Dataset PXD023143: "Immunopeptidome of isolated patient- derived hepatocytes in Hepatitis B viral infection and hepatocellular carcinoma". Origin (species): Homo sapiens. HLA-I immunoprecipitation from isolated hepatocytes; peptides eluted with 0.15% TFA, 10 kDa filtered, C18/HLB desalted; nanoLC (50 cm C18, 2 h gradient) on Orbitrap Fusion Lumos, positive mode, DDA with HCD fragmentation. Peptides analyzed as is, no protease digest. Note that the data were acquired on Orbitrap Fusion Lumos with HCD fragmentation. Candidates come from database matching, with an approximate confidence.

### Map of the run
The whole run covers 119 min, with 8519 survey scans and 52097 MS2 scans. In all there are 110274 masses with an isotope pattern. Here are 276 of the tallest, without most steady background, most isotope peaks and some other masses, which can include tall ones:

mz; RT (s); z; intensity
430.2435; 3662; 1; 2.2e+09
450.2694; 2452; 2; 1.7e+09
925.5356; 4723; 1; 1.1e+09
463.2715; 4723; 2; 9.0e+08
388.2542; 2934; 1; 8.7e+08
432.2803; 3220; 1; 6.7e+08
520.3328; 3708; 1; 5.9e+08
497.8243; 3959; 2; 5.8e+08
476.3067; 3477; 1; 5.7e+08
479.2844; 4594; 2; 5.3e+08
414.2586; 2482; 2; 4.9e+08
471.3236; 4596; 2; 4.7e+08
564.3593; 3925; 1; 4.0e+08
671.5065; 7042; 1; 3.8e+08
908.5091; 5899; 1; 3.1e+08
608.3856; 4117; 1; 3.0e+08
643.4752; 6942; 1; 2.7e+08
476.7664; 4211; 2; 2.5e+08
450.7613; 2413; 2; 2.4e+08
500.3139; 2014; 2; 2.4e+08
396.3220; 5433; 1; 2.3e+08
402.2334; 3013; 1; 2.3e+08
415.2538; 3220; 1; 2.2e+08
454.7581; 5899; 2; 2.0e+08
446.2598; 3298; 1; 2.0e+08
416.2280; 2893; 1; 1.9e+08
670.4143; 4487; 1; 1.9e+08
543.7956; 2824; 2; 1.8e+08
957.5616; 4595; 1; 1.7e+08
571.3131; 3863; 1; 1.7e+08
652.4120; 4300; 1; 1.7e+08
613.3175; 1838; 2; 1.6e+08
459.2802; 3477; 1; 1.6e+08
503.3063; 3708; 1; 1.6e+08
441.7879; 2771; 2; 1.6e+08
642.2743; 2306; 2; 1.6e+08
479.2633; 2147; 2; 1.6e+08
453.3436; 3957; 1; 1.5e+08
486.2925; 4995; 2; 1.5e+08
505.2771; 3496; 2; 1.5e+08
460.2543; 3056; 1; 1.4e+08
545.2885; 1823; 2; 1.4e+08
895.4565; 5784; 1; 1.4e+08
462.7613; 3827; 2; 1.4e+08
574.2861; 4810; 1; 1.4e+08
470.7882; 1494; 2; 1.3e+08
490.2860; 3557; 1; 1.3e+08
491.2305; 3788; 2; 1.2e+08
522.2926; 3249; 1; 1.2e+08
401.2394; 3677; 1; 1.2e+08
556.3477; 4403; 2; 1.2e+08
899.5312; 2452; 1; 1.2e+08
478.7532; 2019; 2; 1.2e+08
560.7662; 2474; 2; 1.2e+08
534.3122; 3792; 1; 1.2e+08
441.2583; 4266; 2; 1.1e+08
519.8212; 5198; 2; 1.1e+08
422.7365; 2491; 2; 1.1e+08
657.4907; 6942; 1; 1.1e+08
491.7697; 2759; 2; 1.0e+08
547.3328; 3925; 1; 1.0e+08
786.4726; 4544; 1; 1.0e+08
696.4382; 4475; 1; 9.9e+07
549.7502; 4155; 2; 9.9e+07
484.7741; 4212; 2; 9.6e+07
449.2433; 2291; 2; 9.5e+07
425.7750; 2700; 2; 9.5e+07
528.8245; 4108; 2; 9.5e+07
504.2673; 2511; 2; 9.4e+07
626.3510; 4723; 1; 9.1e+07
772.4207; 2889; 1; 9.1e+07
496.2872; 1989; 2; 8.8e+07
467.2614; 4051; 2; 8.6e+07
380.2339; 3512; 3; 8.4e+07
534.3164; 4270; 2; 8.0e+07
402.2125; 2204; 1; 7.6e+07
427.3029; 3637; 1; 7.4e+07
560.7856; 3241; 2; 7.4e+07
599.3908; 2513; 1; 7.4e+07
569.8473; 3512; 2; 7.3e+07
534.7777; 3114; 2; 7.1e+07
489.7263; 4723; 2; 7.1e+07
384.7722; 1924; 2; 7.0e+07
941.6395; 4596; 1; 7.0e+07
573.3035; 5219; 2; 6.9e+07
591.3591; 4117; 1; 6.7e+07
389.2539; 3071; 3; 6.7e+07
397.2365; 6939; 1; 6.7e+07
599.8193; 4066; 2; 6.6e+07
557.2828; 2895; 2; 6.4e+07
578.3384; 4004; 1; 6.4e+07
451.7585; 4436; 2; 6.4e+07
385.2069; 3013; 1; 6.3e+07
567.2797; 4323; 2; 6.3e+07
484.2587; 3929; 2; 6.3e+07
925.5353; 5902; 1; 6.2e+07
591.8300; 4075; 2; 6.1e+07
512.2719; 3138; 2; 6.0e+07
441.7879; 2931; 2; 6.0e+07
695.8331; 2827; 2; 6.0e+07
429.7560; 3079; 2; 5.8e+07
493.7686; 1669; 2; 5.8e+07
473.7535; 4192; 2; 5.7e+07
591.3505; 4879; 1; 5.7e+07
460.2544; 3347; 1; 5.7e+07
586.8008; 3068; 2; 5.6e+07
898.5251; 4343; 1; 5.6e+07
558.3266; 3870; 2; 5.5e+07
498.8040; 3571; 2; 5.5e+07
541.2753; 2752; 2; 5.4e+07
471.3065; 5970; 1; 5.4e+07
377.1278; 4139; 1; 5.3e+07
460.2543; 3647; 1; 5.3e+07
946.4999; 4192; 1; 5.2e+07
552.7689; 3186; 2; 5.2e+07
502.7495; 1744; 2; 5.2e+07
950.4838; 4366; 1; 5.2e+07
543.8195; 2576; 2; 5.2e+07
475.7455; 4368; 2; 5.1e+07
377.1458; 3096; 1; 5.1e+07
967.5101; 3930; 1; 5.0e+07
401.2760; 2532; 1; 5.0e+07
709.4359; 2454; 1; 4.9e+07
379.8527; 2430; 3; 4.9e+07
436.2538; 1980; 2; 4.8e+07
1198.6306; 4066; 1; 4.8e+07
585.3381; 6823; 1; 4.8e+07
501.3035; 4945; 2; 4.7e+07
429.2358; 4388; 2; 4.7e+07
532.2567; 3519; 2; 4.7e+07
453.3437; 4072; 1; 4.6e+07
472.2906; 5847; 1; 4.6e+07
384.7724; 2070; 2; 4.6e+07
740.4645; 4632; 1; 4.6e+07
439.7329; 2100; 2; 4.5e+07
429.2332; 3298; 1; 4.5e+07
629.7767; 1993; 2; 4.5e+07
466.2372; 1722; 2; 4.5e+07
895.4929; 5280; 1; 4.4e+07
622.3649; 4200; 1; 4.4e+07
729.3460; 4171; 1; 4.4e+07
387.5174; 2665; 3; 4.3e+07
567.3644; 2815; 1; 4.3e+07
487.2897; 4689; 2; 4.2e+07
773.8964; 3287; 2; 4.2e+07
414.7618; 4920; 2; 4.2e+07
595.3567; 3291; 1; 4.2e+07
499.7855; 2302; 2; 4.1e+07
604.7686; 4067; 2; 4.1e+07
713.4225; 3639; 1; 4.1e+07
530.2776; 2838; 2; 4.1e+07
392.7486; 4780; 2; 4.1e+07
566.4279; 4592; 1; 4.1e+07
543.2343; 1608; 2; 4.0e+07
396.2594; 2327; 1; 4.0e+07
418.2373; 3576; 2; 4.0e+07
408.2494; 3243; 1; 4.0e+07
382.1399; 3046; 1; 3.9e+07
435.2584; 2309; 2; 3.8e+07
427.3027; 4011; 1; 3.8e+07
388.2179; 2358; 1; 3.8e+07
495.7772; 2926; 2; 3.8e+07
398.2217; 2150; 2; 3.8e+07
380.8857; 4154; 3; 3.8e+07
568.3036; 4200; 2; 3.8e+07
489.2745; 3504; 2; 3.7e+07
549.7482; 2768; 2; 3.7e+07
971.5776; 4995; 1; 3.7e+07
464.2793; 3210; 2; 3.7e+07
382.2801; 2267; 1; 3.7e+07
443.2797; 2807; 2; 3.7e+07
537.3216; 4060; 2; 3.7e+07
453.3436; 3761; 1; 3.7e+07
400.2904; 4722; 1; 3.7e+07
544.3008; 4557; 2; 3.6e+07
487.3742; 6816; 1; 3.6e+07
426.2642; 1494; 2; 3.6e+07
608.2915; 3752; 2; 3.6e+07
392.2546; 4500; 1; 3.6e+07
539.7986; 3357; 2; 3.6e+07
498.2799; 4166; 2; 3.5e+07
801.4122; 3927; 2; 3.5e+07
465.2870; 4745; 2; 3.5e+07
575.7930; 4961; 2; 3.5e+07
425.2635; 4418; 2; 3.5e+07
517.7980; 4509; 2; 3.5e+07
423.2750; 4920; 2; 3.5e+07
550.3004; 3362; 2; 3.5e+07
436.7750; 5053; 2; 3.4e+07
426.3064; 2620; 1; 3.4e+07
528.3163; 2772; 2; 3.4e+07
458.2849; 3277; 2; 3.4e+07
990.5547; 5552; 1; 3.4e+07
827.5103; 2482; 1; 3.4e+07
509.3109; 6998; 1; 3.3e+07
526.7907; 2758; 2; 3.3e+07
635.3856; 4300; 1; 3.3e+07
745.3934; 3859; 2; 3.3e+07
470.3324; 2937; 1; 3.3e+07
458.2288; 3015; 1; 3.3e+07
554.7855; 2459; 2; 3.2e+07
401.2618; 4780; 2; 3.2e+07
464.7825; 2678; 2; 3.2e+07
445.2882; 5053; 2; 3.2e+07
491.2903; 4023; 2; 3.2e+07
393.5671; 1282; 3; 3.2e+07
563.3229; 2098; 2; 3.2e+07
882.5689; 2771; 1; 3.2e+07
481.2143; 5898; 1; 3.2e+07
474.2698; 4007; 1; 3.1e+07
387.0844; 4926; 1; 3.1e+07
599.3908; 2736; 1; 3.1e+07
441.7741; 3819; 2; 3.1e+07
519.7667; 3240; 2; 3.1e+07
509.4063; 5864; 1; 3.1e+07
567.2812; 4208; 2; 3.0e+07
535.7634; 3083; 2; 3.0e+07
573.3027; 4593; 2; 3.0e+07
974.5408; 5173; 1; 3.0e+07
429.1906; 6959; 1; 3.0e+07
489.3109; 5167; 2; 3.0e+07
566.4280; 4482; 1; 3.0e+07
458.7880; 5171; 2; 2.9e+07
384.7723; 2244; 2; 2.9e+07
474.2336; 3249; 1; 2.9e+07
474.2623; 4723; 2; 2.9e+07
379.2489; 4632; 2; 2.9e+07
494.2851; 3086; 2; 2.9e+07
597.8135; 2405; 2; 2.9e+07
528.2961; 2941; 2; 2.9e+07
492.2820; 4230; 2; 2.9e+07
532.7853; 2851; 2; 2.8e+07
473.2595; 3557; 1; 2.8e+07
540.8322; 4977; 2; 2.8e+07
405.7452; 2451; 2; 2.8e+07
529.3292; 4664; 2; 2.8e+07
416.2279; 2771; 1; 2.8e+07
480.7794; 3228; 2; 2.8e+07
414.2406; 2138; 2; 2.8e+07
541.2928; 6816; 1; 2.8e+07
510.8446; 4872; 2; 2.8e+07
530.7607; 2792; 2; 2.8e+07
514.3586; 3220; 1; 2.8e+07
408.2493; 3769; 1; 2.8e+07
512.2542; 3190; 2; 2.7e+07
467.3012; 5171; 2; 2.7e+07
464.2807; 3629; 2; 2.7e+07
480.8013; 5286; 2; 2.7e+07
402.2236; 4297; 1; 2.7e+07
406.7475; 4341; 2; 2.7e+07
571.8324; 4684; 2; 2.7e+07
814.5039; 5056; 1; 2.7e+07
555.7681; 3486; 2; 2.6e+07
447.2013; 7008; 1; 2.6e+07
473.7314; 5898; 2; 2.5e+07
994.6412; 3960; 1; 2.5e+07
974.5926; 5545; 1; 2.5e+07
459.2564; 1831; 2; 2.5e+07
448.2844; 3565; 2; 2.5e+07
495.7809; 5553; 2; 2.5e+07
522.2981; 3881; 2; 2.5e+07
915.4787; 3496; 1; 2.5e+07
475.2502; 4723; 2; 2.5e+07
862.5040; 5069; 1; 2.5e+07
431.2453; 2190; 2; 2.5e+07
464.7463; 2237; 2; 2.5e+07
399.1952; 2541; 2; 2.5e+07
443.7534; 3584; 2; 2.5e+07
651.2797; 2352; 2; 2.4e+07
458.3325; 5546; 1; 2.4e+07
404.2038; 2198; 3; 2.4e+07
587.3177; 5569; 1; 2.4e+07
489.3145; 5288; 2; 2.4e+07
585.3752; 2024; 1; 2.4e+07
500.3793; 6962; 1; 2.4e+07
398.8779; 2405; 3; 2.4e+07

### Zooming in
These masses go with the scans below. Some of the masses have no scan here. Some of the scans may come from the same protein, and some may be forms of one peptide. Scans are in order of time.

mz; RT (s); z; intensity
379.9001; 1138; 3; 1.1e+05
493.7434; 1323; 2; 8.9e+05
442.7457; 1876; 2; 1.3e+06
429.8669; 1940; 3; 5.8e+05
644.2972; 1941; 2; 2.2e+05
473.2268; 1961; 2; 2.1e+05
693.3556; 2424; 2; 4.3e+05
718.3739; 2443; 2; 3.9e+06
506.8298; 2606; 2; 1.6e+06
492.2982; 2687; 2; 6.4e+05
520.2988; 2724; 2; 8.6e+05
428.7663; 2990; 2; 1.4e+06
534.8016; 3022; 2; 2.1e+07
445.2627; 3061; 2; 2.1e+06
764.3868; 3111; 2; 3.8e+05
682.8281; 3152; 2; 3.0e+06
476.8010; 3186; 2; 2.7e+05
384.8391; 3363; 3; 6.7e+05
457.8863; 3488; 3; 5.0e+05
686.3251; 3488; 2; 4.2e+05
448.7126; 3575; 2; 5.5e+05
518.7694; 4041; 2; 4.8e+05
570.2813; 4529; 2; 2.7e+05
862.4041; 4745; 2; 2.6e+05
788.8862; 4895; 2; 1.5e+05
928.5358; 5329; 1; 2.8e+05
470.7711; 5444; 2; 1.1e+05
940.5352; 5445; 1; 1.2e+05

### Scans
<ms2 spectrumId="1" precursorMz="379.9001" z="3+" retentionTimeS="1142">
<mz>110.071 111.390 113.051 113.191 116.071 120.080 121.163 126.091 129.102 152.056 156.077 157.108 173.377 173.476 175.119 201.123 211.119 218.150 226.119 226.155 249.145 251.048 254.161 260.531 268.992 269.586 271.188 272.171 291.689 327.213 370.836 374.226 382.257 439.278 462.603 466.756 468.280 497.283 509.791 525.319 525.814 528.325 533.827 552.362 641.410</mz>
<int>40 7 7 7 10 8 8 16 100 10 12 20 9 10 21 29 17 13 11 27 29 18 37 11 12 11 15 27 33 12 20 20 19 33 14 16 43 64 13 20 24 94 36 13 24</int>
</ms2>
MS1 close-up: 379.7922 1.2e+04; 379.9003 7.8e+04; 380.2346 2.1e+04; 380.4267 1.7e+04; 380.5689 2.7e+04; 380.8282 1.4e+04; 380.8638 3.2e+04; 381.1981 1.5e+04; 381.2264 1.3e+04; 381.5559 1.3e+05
Leading candidate: RPKDIGRPKA
Certainty: very strong, 99%
Could also be: none in contention
From: NEDD8-activating enzyme E1 catalytic subunit (UBA3, Q8TBC4)
Matched peaks:
y5+: 528.325
b4+: 497.283
b2+: 254.161
int GRPK: 439.278
b4++: 249.145
y2-NH3+: 201.123
y6+: 641.410
p-NH3+++: 374.226
b3+: 382.257
y2+: 218.150
int IGR: 327.213

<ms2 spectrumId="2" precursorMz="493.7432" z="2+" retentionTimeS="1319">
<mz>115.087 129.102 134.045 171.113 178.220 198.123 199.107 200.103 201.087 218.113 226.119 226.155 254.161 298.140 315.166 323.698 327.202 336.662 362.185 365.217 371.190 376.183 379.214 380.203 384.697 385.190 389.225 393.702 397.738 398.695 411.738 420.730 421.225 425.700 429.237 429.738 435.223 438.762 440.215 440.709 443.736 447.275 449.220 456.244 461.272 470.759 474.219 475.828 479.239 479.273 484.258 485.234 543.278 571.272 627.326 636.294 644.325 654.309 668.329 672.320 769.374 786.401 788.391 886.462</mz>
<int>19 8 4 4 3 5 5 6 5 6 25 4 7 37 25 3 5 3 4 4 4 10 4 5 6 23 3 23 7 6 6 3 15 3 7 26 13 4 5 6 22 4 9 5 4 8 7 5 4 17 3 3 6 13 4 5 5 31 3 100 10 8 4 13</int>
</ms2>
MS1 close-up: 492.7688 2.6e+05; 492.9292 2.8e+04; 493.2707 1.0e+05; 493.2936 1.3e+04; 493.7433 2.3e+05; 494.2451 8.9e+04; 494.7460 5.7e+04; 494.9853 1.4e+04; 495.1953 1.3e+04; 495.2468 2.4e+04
Leading candidate: TPKESEPQA
Certainty: very strong, 99%
Could also be: none in contention
From: Brain acid soluble protein 1 (BASP1, P80723)
Matched peaks:
b6+: 672.320
y3-NH3+: 298.140
b6-H2O+: 654.309
int PQ: 226.119
y3+: 315.166
b7++: 385.190
int PKESE: 571.272
b7+: 769.374
b7-H2O++: 376.183
b8++: 449.220
int KESE: 474.219
b5+: 543.278
y2-H2O+: 200.103
b8-NH3++: 440.709
y2+: 218.113
y2-NH3+: 201.087
b3+: 327.202
b2+: 199.107
a6+: 644.325
b8-H2O++: 440.215
int PQ-CO: 198.123
b4+: 456.244
int PK: 226.155
a2+: 171.113
b6++: 336.662
p-NH3++: 485.234
int PKESEP: 668.329

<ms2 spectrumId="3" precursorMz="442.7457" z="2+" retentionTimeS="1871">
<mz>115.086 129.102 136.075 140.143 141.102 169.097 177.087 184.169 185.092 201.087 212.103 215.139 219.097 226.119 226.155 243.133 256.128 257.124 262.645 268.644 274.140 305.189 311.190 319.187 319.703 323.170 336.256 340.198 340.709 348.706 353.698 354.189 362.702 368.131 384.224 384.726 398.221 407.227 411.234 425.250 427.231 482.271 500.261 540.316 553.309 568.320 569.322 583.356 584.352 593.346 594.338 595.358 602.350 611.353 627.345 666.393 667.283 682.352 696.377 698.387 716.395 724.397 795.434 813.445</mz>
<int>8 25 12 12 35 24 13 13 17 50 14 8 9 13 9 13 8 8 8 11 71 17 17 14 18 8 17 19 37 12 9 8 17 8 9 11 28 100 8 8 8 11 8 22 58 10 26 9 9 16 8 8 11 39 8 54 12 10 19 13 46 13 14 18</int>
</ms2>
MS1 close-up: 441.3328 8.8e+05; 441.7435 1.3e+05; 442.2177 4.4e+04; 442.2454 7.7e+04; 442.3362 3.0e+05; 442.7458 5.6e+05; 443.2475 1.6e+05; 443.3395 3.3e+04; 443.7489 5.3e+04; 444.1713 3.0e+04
Leading candidate: APNKSLPSA
Certainty: very strong, 99%
Could also be: none in contention
From: U4/U6.U5 tri-snRNP-associated protein 1 (SART1, O43290)
Matched peaks:
y8++: 407.227
y3+: 274.140
y7+: 716.395
b6+: 611.353
a2+: 141.102
b8++: 398.221
b2+: 169.097
int PNKSL: 540.316
int PNK: 340.198
y8+: 813.445
b6-H2O+: 593.346
b8+: 795.434
y7-H2O+: 698.387
y2+: 177.087
y6+: 602.350
a6+: 583.356
y3-H2O+: 256.128
b4+: 411.234
int PNKS: 427.231

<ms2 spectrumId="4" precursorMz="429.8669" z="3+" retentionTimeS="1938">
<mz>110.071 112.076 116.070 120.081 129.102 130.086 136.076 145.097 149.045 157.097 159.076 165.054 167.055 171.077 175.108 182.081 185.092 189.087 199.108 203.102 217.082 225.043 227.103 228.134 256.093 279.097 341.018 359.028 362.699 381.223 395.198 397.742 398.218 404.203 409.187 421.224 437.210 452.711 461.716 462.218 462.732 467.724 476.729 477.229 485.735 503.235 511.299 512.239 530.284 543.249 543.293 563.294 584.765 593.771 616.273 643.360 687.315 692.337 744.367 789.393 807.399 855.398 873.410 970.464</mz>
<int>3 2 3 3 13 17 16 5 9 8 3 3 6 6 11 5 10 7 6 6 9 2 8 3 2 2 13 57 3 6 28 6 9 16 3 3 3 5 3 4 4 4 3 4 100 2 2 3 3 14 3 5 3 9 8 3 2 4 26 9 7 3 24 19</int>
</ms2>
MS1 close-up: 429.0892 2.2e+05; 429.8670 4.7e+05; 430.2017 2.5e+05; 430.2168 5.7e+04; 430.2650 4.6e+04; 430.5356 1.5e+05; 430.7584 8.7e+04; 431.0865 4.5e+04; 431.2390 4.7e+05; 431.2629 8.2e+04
Leading candidate: TTDPEKRYDY
Certainty: very strong, 99%
Could also be: none in contention
From: Plasminogen (PLG, P00747)
Matched peaks:
y7++: 485.735
y5+: 744.367
y6+: 873.410
y7+: 970.464
imm Y: 136.076
y8++: 543.249
a2+: 175.108
b2-H2O+: 185.092
y9++: 593.771
int TD: 217.082
int PEKRYD: 789.393
y4+: 616.273
int PE: 227.103
int TD-CO: 189.087
b2+: 203.102
int PE-CO: 199.108
int KRYD: 563.294
y1+: 182.081
y7-H2O++ 13C: 477.229
y7-H2O++: 476.729
y6++: 437.210
y6-H2O+: 855.398
y9-H2O++: 584.765
int PEKR: 511.299
y2-H2O+: 279.097

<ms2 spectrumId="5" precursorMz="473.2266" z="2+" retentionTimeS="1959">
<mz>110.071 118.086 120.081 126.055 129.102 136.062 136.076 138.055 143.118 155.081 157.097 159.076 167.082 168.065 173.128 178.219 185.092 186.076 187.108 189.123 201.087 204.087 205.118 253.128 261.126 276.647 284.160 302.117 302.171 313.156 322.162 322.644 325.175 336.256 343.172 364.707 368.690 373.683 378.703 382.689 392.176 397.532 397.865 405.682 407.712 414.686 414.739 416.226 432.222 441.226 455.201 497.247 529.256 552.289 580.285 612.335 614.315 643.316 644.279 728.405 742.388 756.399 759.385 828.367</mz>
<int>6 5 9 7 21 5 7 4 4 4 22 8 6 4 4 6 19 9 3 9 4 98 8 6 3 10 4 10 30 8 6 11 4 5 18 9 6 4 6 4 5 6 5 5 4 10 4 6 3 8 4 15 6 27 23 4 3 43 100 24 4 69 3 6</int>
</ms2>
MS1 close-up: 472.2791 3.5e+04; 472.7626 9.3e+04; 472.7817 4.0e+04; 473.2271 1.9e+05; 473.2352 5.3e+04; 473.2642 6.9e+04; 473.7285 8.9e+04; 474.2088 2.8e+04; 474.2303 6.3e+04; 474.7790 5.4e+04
Leading candidate: DARPGM[Oxidation]PSV
Certainty: very strong, 99%
Could also be: none in contention
From: RNA-binding protein 12 (RBM12, Q9NTZ6)
Matched peaks:
b6+: 644.279
y3+: 302.171
b6-CH4SO+: 580.285
b3+: 343.172
b5+: 497.247
b6++: 322.644
int PGM[Oxidation]: 302.117
b8++: 414.686
a2+: 159.076
p-CH4SO++: 441.226
y2+: 205.118
b8+: 828.367
b8-H2O++: 405.682
y1+: 118.086
y3-H2O+: 284.160
y2-H2O+: 187.108
y7+: 759.385

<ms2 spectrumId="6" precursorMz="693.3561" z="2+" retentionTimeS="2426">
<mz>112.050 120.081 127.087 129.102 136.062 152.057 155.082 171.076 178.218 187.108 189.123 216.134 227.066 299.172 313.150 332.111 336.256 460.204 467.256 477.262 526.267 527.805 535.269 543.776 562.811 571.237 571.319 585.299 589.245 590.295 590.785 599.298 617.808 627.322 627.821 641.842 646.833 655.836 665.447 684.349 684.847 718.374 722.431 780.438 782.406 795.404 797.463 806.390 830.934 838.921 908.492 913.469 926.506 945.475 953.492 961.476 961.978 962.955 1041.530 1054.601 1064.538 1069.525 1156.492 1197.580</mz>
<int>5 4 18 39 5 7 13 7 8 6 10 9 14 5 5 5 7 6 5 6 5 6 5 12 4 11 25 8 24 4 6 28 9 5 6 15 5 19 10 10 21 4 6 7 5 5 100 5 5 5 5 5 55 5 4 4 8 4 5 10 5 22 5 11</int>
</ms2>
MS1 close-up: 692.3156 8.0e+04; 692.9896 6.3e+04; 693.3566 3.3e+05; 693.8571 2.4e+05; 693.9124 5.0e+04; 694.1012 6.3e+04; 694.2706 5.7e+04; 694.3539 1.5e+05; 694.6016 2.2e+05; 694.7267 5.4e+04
Leading candidate: [Acetyl]-SDSKEPRVQQLG
Certainty: very strong, 99%
Could also be: none in contention
From: C-type lectin domain family 4 member M (CLEC4M, Q9H2X3)
Matched peaks:
y7+: 797.463
y8+: 926.506
b10++: 599.298
y10++: 571.319
b5+: 589.245
b9+: 1069.525
p-NH3++: 684.847
b11++: 655.836
b2-H2O+: 227.066
b10+: 1197.580
b5-H2O+: 571.237
y9+: 1054.601
p-H2O++: 684.349
y2+: 189.123
int SK: 216.134
y7-NH3+: 780.438
int PRVQQL: 722.431
y9++: 527.805
b10-NH3++: 590.785
b4+: 460.204
b9++: 535.269
y8-H2O+: 908.492
b11-H2O++: 646.833
b3+: 332.111
y3-H2O+: 299.172
a9+: 1041.530
b9-H2O++: 526.267
y10-NH3++: 562.811
b10-H2O++: 590.295

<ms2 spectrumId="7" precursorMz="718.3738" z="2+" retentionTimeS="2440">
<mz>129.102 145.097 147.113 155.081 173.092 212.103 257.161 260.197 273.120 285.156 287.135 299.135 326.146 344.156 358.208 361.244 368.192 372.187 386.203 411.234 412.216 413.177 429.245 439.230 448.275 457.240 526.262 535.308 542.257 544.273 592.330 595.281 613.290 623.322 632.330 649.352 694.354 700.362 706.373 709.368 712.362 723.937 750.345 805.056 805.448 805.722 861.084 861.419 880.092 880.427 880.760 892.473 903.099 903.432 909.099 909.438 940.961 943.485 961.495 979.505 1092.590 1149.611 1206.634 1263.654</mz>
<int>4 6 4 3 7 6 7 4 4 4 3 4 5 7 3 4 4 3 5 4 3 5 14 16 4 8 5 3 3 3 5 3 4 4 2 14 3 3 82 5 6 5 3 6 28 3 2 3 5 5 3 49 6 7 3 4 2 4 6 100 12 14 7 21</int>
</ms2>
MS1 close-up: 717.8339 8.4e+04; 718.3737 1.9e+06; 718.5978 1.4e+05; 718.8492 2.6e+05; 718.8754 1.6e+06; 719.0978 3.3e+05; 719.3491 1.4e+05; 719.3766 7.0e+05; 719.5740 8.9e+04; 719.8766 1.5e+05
Leading candidate: ATGGGLSSVGGGSSTIK
Certainty: very strong, 99%
Could also be: none in contention
From: Keratin, type II cytoskeletal 6B (KRT6B, P04259) (or a close relative), a common contaminant
Matched peaks:
y11+: 979.505
y8+: 706.373
y10+: 892.473
y9+: 805.448
y15+: 1263.654
b6-H2O+: 439.230
a6+: 429.245
y13+: 1149.611
y7+: 649.352
y12+: 1092.590
b6+: 457.240
y14+: 1206.634
b5+: 344.156
b2+: 173.092
a2+: 145.097
b9-H2O+: 712.362
y11-H2O+: 961.495
b3-H2O+: 212.103
b7-H2O+: 526.262
b5-H2O+: 326.146
y6+: 592.330
p-H2O++: 709.368
y4+: 448.275
int TGGG: 273.120
int GGGL: 285.156
y1-H2O+: 129.102
y2+: 260.197
y3+: 361.244
y1+: 147.113
b8-H2O+: 613.290
y15-H2O++: 623.322
b2-H2O+: 155.081
b4+: 287.135
b7+: 544.273
y5+: 535.308
y15++: 632.330

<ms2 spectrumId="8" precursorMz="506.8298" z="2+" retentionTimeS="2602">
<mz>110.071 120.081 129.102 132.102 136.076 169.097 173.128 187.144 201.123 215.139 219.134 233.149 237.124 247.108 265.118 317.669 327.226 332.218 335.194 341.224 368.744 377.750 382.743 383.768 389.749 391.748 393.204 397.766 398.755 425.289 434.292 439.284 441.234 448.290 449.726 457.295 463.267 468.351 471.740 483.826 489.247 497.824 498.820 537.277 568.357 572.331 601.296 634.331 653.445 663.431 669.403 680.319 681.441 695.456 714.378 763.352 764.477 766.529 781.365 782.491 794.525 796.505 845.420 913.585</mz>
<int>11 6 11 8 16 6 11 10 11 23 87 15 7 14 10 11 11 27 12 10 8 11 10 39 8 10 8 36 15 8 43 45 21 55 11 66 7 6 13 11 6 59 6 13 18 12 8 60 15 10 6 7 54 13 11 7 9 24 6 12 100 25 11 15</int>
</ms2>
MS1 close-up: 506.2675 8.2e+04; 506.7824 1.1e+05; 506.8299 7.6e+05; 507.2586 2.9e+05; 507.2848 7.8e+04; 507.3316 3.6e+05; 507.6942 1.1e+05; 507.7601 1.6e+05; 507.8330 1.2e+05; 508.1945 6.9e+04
Leading candidate: VPRSKILTV
Certainty: very strong, 99%
Could also be: none in contention
From: Platelet endothelial cell adhesion molecule (PECAM1, P16284)
Matched peaks:
b7+: 794.525
y2+: 219.134
y8++: 457.295
p-H2O++: 497.824
b8++: 448.290
b6+: 681.441
b8-H2O++: 439.284
b7++: 397.766
y3+: 332.218
a7+: 766.529
int LT: 215.139
b5+: 568.357
a6+: 653.445
y8+: 913.585
int PRSKIL: 695.456
y2-H2O+: 201.123
int LT-CO: 187.144
b6-H2O+: 663.431
b6++: 341.224

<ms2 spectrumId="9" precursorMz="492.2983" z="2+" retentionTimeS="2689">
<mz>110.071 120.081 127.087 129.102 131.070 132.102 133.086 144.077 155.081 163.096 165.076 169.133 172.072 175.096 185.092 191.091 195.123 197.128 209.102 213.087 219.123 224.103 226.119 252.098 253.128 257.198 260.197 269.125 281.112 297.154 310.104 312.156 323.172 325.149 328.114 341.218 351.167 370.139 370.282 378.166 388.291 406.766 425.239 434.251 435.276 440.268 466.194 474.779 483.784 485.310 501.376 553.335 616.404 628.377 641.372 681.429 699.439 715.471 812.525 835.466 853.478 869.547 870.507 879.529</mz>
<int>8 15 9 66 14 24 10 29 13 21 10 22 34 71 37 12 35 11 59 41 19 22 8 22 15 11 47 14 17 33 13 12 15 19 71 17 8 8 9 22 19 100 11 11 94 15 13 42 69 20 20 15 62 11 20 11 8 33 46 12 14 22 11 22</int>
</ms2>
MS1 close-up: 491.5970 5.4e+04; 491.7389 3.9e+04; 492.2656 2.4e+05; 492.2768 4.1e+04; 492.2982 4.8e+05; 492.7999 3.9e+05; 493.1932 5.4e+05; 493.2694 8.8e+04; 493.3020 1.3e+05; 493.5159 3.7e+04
Leading candidate: NGPVDLKKI
Certainty: very strong, 99%
Could also be: none in contention
From: Caspase-3 (CASP3, P42574)
Matched peaks:
y7++: 406.766
y8++: 435.276
p-NH3++: 483.784
y5+: 616.404
y2+: 260.197
y7+: 812.525
b2+: 172.072
y6+: 715.471
a2+: 144.077
y1+: 132.102
b3-NH3+: 252.098
int PV-CO: 169.133
y8+: 869.547
y4+: 501.376
int DLKK: 485.310
y3+: 388.291
int PVDLK: 553.335
b3+: 269.125
int GP: 155.081
b5-NH3+: 466.194
int PVD: 312.156
b8-NH3+: 835.466
int PVDLKK: 681.429
int PVDL: 425.239
int KK: 257.198
int PV: 197.128
int GP-CO: 127.087
y3-H2O+: 370.282
b4-NH3+: 351.167

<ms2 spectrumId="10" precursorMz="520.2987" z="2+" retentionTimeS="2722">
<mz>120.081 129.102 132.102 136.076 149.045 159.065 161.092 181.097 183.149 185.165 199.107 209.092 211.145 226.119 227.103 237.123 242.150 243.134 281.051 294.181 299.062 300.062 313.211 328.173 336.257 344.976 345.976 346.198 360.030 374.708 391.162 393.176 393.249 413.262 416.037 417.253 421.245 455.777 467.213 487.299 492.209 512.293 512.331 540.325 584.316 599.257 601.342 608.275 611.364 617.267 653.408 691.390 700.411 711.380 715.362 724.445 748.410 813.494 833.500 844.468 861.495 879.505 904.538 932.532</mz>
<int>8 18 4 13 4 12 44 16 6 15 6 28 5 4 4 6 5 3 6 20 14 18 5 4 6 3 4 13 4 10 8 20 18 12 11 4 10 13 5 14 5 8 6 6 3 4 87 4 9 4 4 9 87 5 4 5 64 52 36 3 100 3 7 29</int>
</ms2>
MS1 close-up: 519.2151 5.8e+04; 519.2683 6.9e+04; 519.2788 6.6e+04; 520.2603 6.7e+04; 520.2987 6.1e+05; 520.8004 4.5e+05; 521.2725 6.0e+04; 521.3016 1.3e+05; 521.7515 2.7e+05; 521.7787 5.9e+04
Leading candidate: EPIVNRGLAA
Certainty: very strong, 99%
Could also be: none in contention
From: U4/U6.U5 tri-snRNP-associated protein 1 (SART1, O43290)
Matched peaks:
b8-H2O+: 861.495
y7+: 700.411
y6+: 601.342
b7-H2O+: 748.410
y8+: 813.494
y2+: 161.092
b9-H2O+: 932.532
b2-H2O+: 209.092
y5+: 487.299
b6-H2O++: 346.198
y9++: 455.777
b7-H2O++: 374.708
b4-H2O+: 421.245
b6-H2O+: 691.390
a2+: 199.107
int PI-CO: 183.149
int GLA: 242.150
int PI: 211.145
int NRG: 328.173
b2+: 227.103
b8+: 879.505
y6-NH3+: 584.316

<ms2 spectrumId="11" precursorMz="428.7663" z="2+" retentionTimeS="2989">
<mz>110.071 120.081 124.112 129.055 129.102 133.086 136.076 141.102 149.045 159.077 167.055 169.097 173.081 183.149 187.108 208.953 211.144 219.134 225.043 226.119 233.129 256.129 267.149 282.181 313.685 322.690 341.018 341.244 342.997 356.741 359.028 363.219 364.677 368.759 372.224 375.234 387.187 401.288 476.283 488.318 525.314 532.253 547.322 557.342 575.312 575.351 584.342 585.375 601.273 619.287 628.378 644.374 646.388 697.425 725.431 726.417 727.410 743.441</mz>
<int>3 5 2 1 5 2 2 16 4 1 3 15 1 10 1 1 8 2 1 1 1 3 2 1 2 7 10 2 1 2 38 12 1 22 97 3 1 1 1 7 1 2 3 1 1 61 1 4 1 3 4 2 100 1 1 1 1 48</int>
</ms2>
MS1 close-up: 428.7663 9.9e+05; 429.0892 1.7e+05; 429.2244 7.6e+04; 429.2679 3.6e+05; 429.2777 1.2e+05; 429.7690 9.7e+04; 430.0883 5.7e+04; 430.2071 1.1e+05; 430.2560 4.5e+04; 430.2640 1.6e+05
Leading candidate: LPASLRTV
Certainty: very strong, 99%
Could also be: none in contention
From: Arginine/serine-rich protein 1 (RSRP1, Q9BUV0)
Matched peaks:
y6+: 646.388
y7++: 372.224
y5+: 575.351
y7+: 743.441
int PA-CO: 141.102
int PA: 169.097
y7-H2O++: 363.219
a2+: 183.149
b2+: 211.144
y4+: 488.318
y6-H2O+: 628.378
y3+: 375.234
int PAS: 256.129
y2+: 219.134
int PASLR: 525.314
y5-H2O+: 557.342
y7-NH3+: 726.417
b3+: 282.181
y7-H2O+: 725.431
int AS: 159.077

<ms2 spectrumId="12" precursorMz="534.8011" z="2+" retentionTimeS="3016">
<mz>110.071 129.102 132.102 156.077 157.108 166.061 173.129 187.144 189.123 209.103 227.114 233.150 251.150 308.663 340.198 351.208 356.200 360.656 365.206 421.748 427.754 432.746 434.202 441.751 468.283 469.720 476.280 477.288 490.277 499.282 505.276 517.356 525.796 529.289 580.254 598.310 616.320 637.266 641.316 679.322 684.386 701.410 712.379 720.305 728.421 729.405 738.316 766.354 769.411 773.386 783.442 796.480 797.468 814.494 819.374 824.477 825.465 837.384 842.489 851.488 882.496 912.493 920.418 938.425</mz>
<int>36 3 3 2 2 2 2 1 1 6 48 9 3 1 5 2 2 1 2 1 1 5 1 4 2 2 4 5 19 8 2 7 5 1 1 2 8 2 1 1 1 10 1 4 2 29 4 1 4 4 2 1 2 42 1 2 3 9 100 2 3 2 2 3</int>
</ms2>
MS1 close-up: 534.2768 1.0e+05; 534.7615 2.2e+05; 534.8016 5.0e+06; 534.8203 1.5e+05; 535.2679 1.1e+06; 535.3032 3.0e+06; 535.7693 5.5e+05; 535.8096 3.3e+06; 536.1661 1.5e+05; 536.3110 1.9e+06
Leading candidate: RPFQSIIHA
Certainty: weak, 50%
Could also be: RPFQSLIHA (weak, 50%)
I/L variants: identical fragment masses.
From: Mitogen-activated protein kinase 14 (MAPK14, Q16539) (or a close relative)
Matched peaks, taking the likeliest candidate:
b7+: 842.489
y2+: 227.114
a7+: 814.494
imm H: 110.071
b6+: 729.405
b8++: 490.277
a6+: 701.410
b5+: 616.320
y2-H2O+: 209.103
y3+: 340.198
p-H2O++: 525.796
b7-NH3+: 825.465
int IH: 251.150
y8+: 912.493
b5-H2O+: 598.310
b7-H2O+: 824.477
b6-H2O++: 356.200
b6++: 365.206
b4+: 529.289
b7++: 421.748
b5++: 308.663
b6-NH3+: 712.379

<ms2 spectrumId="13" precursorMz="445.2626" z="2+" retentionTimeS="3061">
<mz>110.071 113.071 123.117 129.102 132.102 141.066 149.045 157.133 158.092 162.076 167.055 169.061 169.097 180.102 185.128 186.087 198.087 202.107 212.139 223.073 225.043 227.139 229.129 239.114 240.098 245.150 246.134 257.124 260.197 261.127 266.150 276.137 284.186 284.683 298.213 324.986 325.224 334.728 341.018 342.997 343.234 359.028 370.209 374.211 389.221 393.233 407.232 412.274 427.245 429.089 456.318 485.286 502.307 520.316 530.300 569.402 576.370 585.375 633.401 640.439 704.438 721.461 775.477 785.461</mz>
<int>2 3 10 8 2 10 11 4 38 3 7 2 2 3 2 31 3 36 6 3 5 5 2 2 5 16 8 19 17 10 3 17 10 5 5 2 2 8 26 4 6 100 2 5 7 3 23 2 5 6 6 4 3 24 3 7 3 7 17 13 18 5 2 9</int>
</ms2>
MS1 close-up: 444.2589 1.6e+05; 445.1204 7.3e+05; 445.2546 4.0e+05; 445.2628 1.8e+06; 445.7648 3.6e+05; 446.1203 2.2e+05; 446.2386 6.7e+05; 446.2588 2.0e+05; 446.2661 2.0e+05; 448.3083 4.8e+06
Leading candidate: NAAIIM[Oxidation]KI
Certainty: very strong, 99%
Could also be: none in contention
From: Glia maturation factor beta (GMFB, P60983)
Matched peaks:
a2+: 158.092
b2+: 186.087
y4+: 520.316
y3+: 407.232
b3+: 257.124
y6+: 704.438
y2+: 260.197
y5+: 633.401
y6-CH4SO+: 640.439
y3-H2O+: 389.221
y5-CH4SO+: 569.402
y3-CH4SO+: 343.234
y4-CH4SO+: 456.318
int IIM[Oxidation]: 374.211
b3-NH3+: 240.098
int AII: 298.213
y4-H2O+: 502.307
b4+: 370.209
y7+: 775.477
a3+: 229.129
y1+: 132.102
b2-NH3+: 169.061
b3-H2O+: 239.114

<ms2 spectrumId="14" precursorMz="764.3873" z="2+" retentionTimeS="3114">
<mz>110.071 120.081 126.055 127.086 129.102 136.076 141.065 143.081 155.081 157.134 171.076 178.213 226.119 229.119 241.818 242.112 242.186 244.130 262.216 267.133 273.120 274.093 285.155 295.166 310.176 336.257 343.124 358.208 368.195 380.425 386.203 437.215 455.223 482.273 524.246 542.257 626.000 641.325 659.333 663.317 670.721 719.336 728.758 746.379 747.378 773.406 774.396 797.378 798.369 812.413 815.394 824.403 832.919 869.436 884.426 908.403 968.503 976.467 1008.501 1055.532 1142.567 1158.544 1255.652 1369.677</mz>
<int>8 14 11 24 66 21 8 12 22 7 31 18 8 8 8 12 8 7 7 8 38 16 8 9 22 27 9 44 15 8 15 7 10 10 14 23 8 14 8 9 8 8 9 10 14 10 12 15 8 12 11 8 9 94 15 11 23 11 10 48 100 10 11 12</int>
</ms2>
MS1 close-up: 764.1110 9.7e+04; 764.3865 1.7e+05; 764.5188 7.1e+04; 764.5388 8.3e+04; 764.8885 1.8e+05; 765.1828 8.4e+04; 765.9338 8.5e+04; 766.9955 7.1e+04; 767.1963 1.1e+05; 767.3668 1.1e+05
Leading candidate: TGGGLSSVGGGSSTIKY
Certainty: very strong, 99%
Could also be: none in contention
From: Keratin, type II cytoskeletal 6B (KRT6B, P04259) (or a close relative), a common contaminant
Matched peaks:
y12+: 1142.567
y9+: 869.436
y11+: 1055.532
a5+: 358.208
b4+: 273.120
y10+: 968.503
b7-H2O+: 542.257
y2+: 310.176
imm Y: 136.076
b5+: 386.203
b5-H2O+: 368.195
b8-H2O+: 641.325
y8+: 812.413
y13+: 1255.652
b6-H2O+: 455.223
int GGGL: 285.155
int IK: 242.186
b8+: 659.333
int SVG-H2O: 226.119
b2-H2O+: 141.065
int SVG: 244.130

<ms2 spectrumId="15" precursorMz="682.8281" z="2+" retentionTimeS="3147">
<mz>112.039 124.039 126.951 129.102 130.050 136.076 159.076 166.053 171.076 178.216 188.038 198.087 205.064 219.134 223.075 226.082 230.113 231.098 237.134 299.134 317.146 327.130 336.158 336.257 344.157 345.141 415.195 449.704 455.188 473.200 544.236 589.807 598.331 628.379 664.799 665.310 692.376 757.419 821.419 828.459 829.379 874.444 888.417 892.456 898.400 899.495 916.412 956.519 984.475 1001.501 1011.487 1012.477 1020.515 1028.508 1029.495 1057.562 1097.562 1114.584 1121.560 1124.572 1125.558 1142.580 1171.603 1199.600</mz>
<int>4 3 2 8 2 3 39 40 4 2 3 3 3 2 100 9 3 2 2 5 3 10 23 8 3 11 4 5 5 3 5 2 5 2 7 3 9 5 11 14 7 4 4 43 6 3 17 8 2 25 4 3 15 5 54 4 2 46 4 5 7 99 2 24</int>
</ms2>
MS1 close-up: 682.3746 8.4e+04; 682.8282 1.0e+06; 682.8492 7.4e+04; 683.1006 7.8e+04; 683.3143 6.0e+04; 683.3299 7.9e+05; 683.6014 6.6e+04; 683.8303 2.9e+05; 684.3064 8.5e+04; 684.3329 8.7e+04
Leading candidate: [Acetyl]-SNTQAERSIIGM[Oxidation]
Certainty: very strong, 99%
Could also be: none in contention
From: Protein S100-A7 (S100A7, P31151) (or a close relative)
Matched peaks:
y2+: 223.075
b10+: 1142.580
b9+: 1029.495
a10+: 1114.584
y8+: 892.456
y1+: 166.053
y2-CH4SO+: 159.076
a9+: 1001.501
b11+: 1199.600
y3+: 336.158
b8+: 916.412
y9+: 1020.515
y8-CH4SO+: 828.459
y7+: 821.419
b3+: 345.141
b3-H2O+: 327.130
y6+: 692.376
b2-H2O+: 226.082
y9-CH4SO+: 956.519
b7+: 829.379
b10-NH3+: 1125.558
b8-H2O+: 898.400
b10-H2O+: 1124.572
b8-H2O++: 449.704
y7-CH4SO+: 757.419
b5+: 544.236
b4-H2O+: 455.188
b7++: 415.195
b9-H2O+: 1011.487
y10+: 1121.560
a8+: 888.417
y10-CH4SO+: 1057.562
y8-H2O+: 874.444
y2-H2O+: 205.064
b9-NH3+: 1012.477
b4+: 473.200
a3+: 317.146
int NTQ: 344.157
int TQ: 230.113
y6-CH4SO+: 628.379
a11+: 1171.603
b1+: 130.050

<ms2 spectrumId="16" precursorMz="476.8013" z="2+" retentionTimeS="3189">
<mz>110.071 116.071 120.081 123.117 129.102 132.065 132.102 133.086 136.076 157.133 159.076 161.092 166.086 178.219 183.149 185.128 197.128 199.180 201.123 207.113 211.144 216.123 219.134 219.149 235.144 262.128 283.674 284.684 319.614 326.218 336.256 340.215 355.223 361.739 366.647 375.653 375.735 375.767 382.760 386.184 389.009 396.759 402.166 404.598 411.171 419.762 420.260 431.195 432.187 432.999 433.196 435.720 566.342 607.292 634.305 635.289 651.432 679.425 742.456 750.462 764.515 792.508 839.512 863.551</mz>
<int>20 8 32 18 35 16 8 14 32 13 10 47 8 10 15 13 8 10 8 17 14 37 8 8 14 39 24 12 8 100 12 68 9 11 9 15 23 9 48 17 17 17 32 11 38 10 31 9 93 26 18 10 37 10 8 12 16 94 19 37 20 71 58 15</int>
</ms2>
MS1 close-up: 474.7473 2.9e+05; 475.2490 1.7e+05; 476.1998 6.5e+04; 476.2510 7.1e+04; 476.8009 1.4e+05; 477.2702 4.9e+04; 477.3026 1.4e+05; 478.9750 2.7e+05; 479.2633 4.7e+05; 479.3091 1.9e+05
Leading candidate: LPARQLLAA
Certainty: very strong, 99%
Could also be: none in contention
From: Serine/threonine-protein kinase PLK3 (PLK3, Q9H4B4)
Matched peaks:
b6+: 679.425
b7+: 792.508
b6++: 340.215
y8+: 839.512
y2+: 161.092
b5+: 566.342
y8++: 420.260
b5++: 283.674
a7+: 764.515
y7+: 742.456
b7++: 396.759
a6+: 651.432
a2+: 183.149
b8+: 863.551
b2+: 211.144

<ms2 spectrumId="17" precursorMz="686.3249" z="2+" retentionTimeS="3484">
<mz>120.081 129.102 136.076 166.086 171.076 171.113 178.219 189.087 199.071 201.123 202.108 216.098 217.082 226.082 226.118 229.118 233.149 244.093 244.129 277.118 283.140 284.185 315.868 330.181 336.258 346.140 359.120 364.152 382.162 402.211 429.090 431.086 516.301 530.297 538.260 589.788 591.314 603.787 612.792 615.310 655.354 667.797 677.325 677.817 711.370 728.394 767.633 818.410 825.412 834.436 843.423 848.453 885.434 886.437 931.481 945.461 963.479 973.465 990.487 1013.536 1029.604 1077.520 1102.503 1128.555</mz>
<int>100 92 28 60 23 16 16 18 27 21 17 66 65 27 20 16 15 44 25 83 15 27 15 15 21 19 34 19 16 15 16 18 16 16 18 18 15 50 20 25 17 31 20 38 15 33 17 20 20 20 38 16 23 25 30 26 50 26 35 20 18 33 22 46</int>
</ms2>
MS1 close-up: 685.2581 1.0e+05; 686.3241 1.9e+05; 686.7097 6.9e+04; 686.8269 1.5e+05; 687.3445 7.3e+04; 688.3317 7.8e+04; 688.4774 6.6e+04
Leading candidate: NEDKKIDFSEF
Certainty: very strong, 99%
Could also be: none in contention
From: Protein S100-A7 (S100A7, P31151) (or a close relative)
Matched peaks:
imm F: 120.081
y2-H2O+: 277.118
a2+: 216.098
int SE: 217.082
y1+: 166.086
b10++: 603.787
y9+: 1128.555
b2+: 244.093
b7+: 843.423
p-NH3++: 677.817
b8+: 990.487
b3+: 359.120
b9+: 1077.520
b6+: 728.394
int SE-H2O: 199.071
b2-H2O+: 226.082
b8-NH3+: 973.465
b5+: 615.310
y7+ 13C: 886.437
int DK: 244.129
y7+: 885.434
int ID-CO: 201.123
b7-H2O+: 825.412
p-H2O++: 677.325
y8+: 1013.536
y3-H2O+: 364.152
int SE-CO: 189.087
y3+: 382.162
int ID: 229.118
b6-NH3+: 711.370

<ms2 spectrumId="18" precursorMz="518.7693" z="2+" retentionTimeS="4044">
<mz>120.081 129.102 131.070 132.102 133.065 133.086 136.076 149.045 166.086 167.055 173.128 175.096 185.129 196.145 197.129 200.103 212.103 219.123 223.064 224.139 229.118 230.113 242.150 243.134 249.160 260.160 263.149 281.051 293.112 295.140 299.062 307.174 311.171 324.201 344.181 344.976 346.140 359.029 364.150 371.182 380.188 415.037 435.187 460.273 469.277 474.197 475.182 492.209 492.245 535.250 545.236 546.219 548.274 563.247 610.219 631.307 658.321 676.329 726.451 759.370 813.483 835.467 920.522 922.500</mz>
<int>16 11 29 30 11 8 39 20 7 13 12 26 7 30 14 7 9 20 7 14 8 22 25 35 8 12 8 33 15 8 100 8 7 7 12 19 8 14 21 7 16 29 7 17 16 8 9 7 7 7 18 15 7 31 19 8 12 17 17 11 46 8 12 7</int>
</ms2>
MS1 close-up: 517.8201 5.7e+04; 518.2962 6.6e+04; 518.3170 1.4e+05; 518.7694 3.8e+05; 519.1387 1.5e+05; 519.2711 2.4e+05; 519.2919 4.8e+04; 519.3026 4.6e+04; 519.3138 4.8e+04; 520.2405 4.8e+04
Leading candidate: QAYEALTQI
Certainty: very strong, 99%
Could also be: none in contention
From: Nuclear pore complex protein Nup160 (NUP160, Q12769)
Matched peaks:
imm Y: 136.076
y2-NH3+: 243.134
b5+: 563.247
y1+: 132.102
y2-H2O+: 242.150
int AYE: 364.150
b5-H2O+: 545.236
b6+: 676.329
b5-NH3+: 546.219
y3-NH3+: 344.181
b6-H2O+: 658.321
y2+: 260.160
b7-H2O+: 759.370
b4-NH3+: 475.182
b3-NH3+: 346.140
b4-H2O+: 474.197
b4+: 492.209
int AYEA: 435.187
a5+: 535.250
b2+: 200.103

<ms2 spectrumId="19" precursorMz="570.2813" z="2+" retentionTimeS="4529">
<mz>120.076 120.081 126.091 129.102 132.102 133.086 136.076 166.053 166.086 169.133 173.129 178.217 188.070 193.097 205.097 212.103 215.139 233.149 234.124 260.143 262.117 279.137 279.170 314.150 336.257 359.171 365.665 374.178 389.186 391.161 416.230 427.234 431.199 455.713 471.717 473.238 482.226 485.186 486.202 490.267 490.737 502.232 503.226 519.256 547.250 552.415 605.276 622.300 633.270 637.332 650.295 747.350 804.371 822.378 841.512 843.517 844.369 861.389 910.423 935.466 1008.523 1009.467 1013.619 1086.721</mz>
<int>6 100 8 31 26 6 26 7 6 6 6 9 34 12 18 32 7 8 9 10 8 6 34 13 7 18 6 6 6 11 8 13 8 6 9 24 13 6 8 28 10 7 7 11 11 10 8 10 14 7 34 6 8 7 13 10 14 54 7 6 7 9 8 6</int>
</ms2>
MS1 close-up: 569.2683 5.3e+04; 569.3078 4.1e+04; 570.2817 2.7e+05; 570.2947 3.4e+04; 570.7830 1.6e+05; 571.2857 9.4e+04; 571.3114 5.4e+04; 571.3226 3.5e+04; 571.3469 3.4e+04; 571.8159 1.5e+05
Leading candidate: MKENFPNFL
Certainty: very strong, 99%
Could also be: none in contention
From: Protein S100-A7 (S100A7, P31151) (or a close relative)
Matched peaks:
imm F: 120.081
b7+: 861.389
y2+: 279.170
b5+: 650.295
int PN: 212.103
y4+: 490.267
y1+: 132.102
y4-NH3+: 473.238
int NFP: 359.171
b7-NH3+: 844.369
b5-NH3+: 633.270
int ENF: 391.161
int KENF: 519.256
b2+: 260.143
a5+: 622.300
int NF-CO: 234.124
b4-NH3+: 486.202
int NF: 262.117
b7++: 431.199
b4+: 503.226
y5+: 637.332
y8+: 1008.523
b6+: 747.350
b6++: 374.178
b3+: 389.186
b6-NH3++: 365.665

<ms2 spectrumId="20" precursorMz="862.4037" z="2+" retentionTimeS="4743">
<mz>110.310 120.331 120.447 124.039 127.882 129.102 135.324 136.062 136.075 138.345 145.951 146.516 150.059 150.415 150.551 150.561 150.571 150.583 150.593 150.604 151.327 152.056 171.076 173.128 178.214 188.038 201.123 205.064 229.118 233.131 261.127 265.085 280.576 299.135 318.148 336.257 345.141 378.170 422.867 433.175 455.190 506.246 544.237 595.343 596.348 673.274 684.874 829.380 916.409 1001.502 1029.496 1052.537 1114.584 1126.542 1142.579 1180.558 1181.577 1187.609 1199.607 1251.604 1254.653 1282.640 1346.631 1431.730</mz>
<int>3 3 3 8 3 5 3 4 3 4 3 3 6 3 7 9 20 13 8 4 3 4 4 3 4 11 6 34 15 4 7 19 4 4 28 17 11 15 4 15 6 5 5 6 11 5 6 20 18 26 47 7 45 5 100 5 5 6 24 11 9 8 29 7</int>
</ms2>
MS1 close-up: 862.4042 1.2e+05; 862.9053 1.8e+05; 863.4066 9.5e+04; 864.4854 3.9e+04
Relative to scan 15, the neutral mass is about 359.15 Da heavier. Recurring here: scan 15's b3+, b5+, b7+, b8+, b9+, b10+ and b11+. Shifted by that mass: scan 15's y7+ to 1180.558 (y10+ here), y8+ to 1251.604 (y11+ here).
Leading candidate: [Acetyl]-SNTQAERSIIGM[Oxidation]IDM
Certainty: very strong, 99%
Could also be: none in contention
From: Protein S100-A7 (S100A7, P31151) (or a close relative)
Matched peaks:
b10+: 1142.579
b9+: 1029.496
a10+: 1114.584
int GM[Oxidation]: 205.064
b12+: 1346.631
int IGM[Oxidation]: 318.148
a9+: 1001.502
b11+: 1199.607
b7+: 829.380
y2+: 265.085
b8+: 916.409
int ID: 229.118
y3+: 378.170
int GM[Oxidation]ID: 433.175
b3+: 345.141
y11+: 1251.604
b12-CH4SO+: 1282.640
int M[Oxidation]I: 261.127
y1+: 150.059
b4-H2O+: 455.190
int SI: 201.123
y11-CH4SO+: 1187.609
b11-H2O+: 1181.577
b9-H2O++: 506.246
b6+: 673.274
y10+: 1180.558
b5+: 544.237
int M[Oxidation]I-CO: 233.131
int SI-CO: 173.128

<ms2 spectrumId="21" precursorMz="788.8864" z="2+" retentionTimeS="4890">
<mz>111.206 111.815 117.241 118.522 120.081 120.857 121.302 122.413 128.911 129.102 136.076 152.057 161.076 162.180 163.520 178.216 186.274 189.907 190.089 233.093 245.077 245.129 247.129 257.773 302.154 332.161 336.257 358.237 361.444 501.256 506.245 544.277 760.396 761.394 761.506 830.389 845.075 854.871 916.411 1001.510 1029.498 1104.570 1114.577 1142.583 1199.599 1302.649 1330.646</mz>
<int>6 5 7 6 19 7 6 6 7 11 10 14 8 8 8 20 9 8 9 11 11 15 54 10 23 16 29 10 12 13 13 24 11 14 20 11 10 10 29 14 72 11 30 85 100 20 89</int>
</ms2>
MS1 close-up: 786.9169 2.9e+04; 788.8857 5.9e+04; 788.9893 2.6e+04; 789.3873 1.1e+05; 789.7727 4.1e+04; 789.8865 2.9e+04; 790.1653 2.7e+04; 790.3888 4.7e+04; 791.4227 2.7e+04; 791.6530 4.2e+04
Against scan 20, this peptide measures about 147.03 Da lighter. Recurring here: scan 20's b8+, b9+, b10+ and b11+. Shifted by that mass: scan 20's y11+ to 1104.570 (y10+ here).
Leading candidate: [Acetyl]-SNTQAERSIIGMID
Certainty: strong, 90%
Could also be: none in contention
From: Protein S100-A7 (S100A7, P31151) (or a close relative)
Matched peaks:
b11+: 1199.599
b12+: 1330.646
b10+: 1142.583
b9+: 1029.498
y2+: 247.129
b8+: 916.411
y10-NH3++: 544.277
int IGM: 302.154
a12+: 1302.649
b9-H2O++: 506.245
y10+: 1104.570

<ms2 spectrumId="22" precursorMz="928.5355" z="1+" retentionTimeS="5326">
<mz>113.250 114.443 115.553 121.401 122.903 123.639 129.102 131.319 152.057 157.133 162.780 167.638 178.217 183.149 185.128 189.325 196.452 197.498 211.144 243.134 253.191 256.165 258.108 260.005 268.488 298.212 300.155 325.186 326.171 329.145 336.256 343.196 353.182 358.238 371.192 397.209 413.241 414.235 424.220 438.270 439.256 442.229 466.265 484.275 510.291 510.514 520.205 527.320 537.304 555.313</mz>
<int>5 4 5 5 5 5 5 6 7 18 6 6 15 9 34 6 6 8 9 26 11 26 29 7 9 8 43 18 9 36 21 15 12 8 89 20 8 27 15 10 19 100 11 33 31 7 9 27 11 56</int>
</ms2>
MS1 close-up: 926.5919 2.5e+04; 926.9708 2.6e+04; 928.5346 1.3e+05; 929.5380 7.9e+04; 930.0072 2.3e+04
Leading candidate: ALADAIIEL
Certainty: strong, 95%
Could also be: none in contention
From: KICSTOR complex protein SZT2 (SZT2, Q5T011)
Matched peaks:
b5+: 442.229
b4+: 371.192
b6+: 555.313
int LAD: 300.155
b2+: 185.128
int ADA: 258.108
a5+: 414.235
a6+: 527.320
b3+: 256.165
y2-H2O+: 243.134
a2+: 157.133
b5-H2O+: 424.220
a4+: 343.196
b4-H2O+: 353.182
b6-H2O+: 537.304
int DAII: 413.241
int AII: 298.212

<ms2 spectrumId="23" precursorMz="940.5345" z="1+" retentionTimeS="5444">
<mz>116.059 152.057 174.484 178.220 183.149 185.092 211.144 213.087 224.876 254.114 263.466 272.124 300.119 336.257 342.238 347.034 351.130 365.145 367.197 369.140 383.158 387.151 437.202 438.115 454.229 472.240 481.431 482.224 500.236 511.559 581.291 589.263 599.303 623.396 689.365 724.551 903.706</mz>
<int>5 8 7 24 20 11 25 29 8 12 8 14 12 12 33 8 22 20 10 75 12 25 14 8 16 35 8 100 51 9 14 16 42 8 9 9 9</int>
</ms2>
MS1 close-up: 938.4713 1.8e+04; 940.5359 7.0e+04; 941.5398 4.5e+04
Leading candidate: DPSSIVPLI
Certainty: very strong, 99%
Could also be: none in contention
From: NEDD8-activating enzyme E1 catalytic subunit (UBA3, Q8TBC4)
Matched peaks:
b5-H2O+: 482.224
b4-H2O+: 369.140
b5+: 500.236
b6+: 599.303
a5+: 472.240
y3+: 342.238
b2+: 213.087
int PL: 211.144
b4+: 387.151
int PL-CO: 183.149
b6-H2O+: 581.291
a3+: 272.124
b3+: 300.119
a2+: 185.092

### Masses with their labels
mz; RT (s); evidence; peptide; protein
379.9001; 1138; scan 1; RPKDIGRPKA; UBA3
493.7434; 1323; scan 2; TPKESEPQA; BASP1
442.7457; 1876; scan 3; APNKSLPSA; SART1
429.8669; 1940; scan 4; TTDPEKRYDY; PLG
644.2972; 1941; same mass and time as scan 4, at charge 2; TTDPEKRYDY; PLG
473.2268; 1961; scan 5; DARPGM[Oxidation]PSV; RBM12
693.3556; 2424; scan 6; [Acetyl]-SDSKEPRVQQLG; CLEC4M
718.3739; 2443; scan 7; ATGGGLSSVGGGSSTIK; KRT6B (or a close relative), a contaminant
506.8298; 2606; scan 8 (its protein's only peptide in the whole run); VPRSKILTV; PECAM1 (rests on one peptide)
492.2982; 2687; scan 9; NGPVDLKKI; CASP3
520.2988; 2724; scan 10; EPIVNRGLAA; SART1
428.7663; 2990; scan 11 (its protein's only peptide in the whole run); LPASLRTV; RSRP1 (rests on one peptide)
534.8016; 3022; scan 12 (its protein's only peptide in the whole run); RPFQSIIHA (I or L uncertain); MAPK14 (or a close relative) (rests on one peptide)
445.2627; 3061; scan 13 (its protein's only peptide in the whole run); NAAIIM[Oxidation]KI; GMFB (rests on one peptide)
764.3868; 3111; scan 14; TGGGLSSVGGGSSTIKY; KRT6B (or a close relative), a contaminant
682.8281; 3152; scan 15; [Acetyl]-SNTQAERSIIGM[Oxidation]; S100A7 (or a close relative)
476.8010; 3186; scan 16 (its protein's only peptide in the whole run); LPARQLLAA; PLK3 (rests on one peptide)
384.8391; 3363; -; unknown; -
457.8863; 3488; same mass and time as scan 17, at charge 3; NEDKKIDFSEF; S100A7 (or a close relative)
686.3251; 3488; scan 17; NEDKKIDFSEF; S100A7 (or a close relative)
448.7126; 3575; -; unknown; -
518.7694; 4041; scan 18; QAYEALTQI; NUP160
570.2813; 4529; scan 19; MKENFPNFL; S100A7 (or a close relative)
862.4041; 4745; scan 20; [Acetyl]-SNTQAERSIIGM[Oxidation]IDM; S100A7 (or a close relative)
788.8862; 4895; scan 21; [Acetyl]-SNTQAERSIIGMID; S100A7 (or a close relative)
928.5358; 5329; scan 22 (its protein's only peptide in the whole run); ALADAIIEL; SZT2 (rests on one peptide)
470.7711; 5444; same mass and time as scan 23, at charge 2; DPSSIVPLI; UBA3
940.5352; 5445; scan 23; DPSSIVPLI; UBA3

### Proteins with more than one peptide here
- Scans 1 and 23: 2 peptides of NEDD8-activating enzyme E1 catalytic subunit (UBA3, Q8TBC4). These scans cover residues 116-125 and 191-199 of its 463 residues.
- Scans 3 and 10: 2 peptides of U4/U6.U5 tri-snRNP-associated protein 1 (SART1, O43290). These scans cover residues 631-640 and 663-671 of its 800 residues.
- Scans 7 and 14: 2 peptides of Keratin, type II cytoskeletal 6B (KRT6B, P04259), a common contaminant. These scans cover residues 534-551 of its 564 residues.
- Scans 15, 17, 19, 20 and 21: 5 peptides of Protein S100-A7 (S100A7, P31151). These scans cover residues 2-16, 36-44 and 65-75 of its 101 residues. Each could also come from a close relative.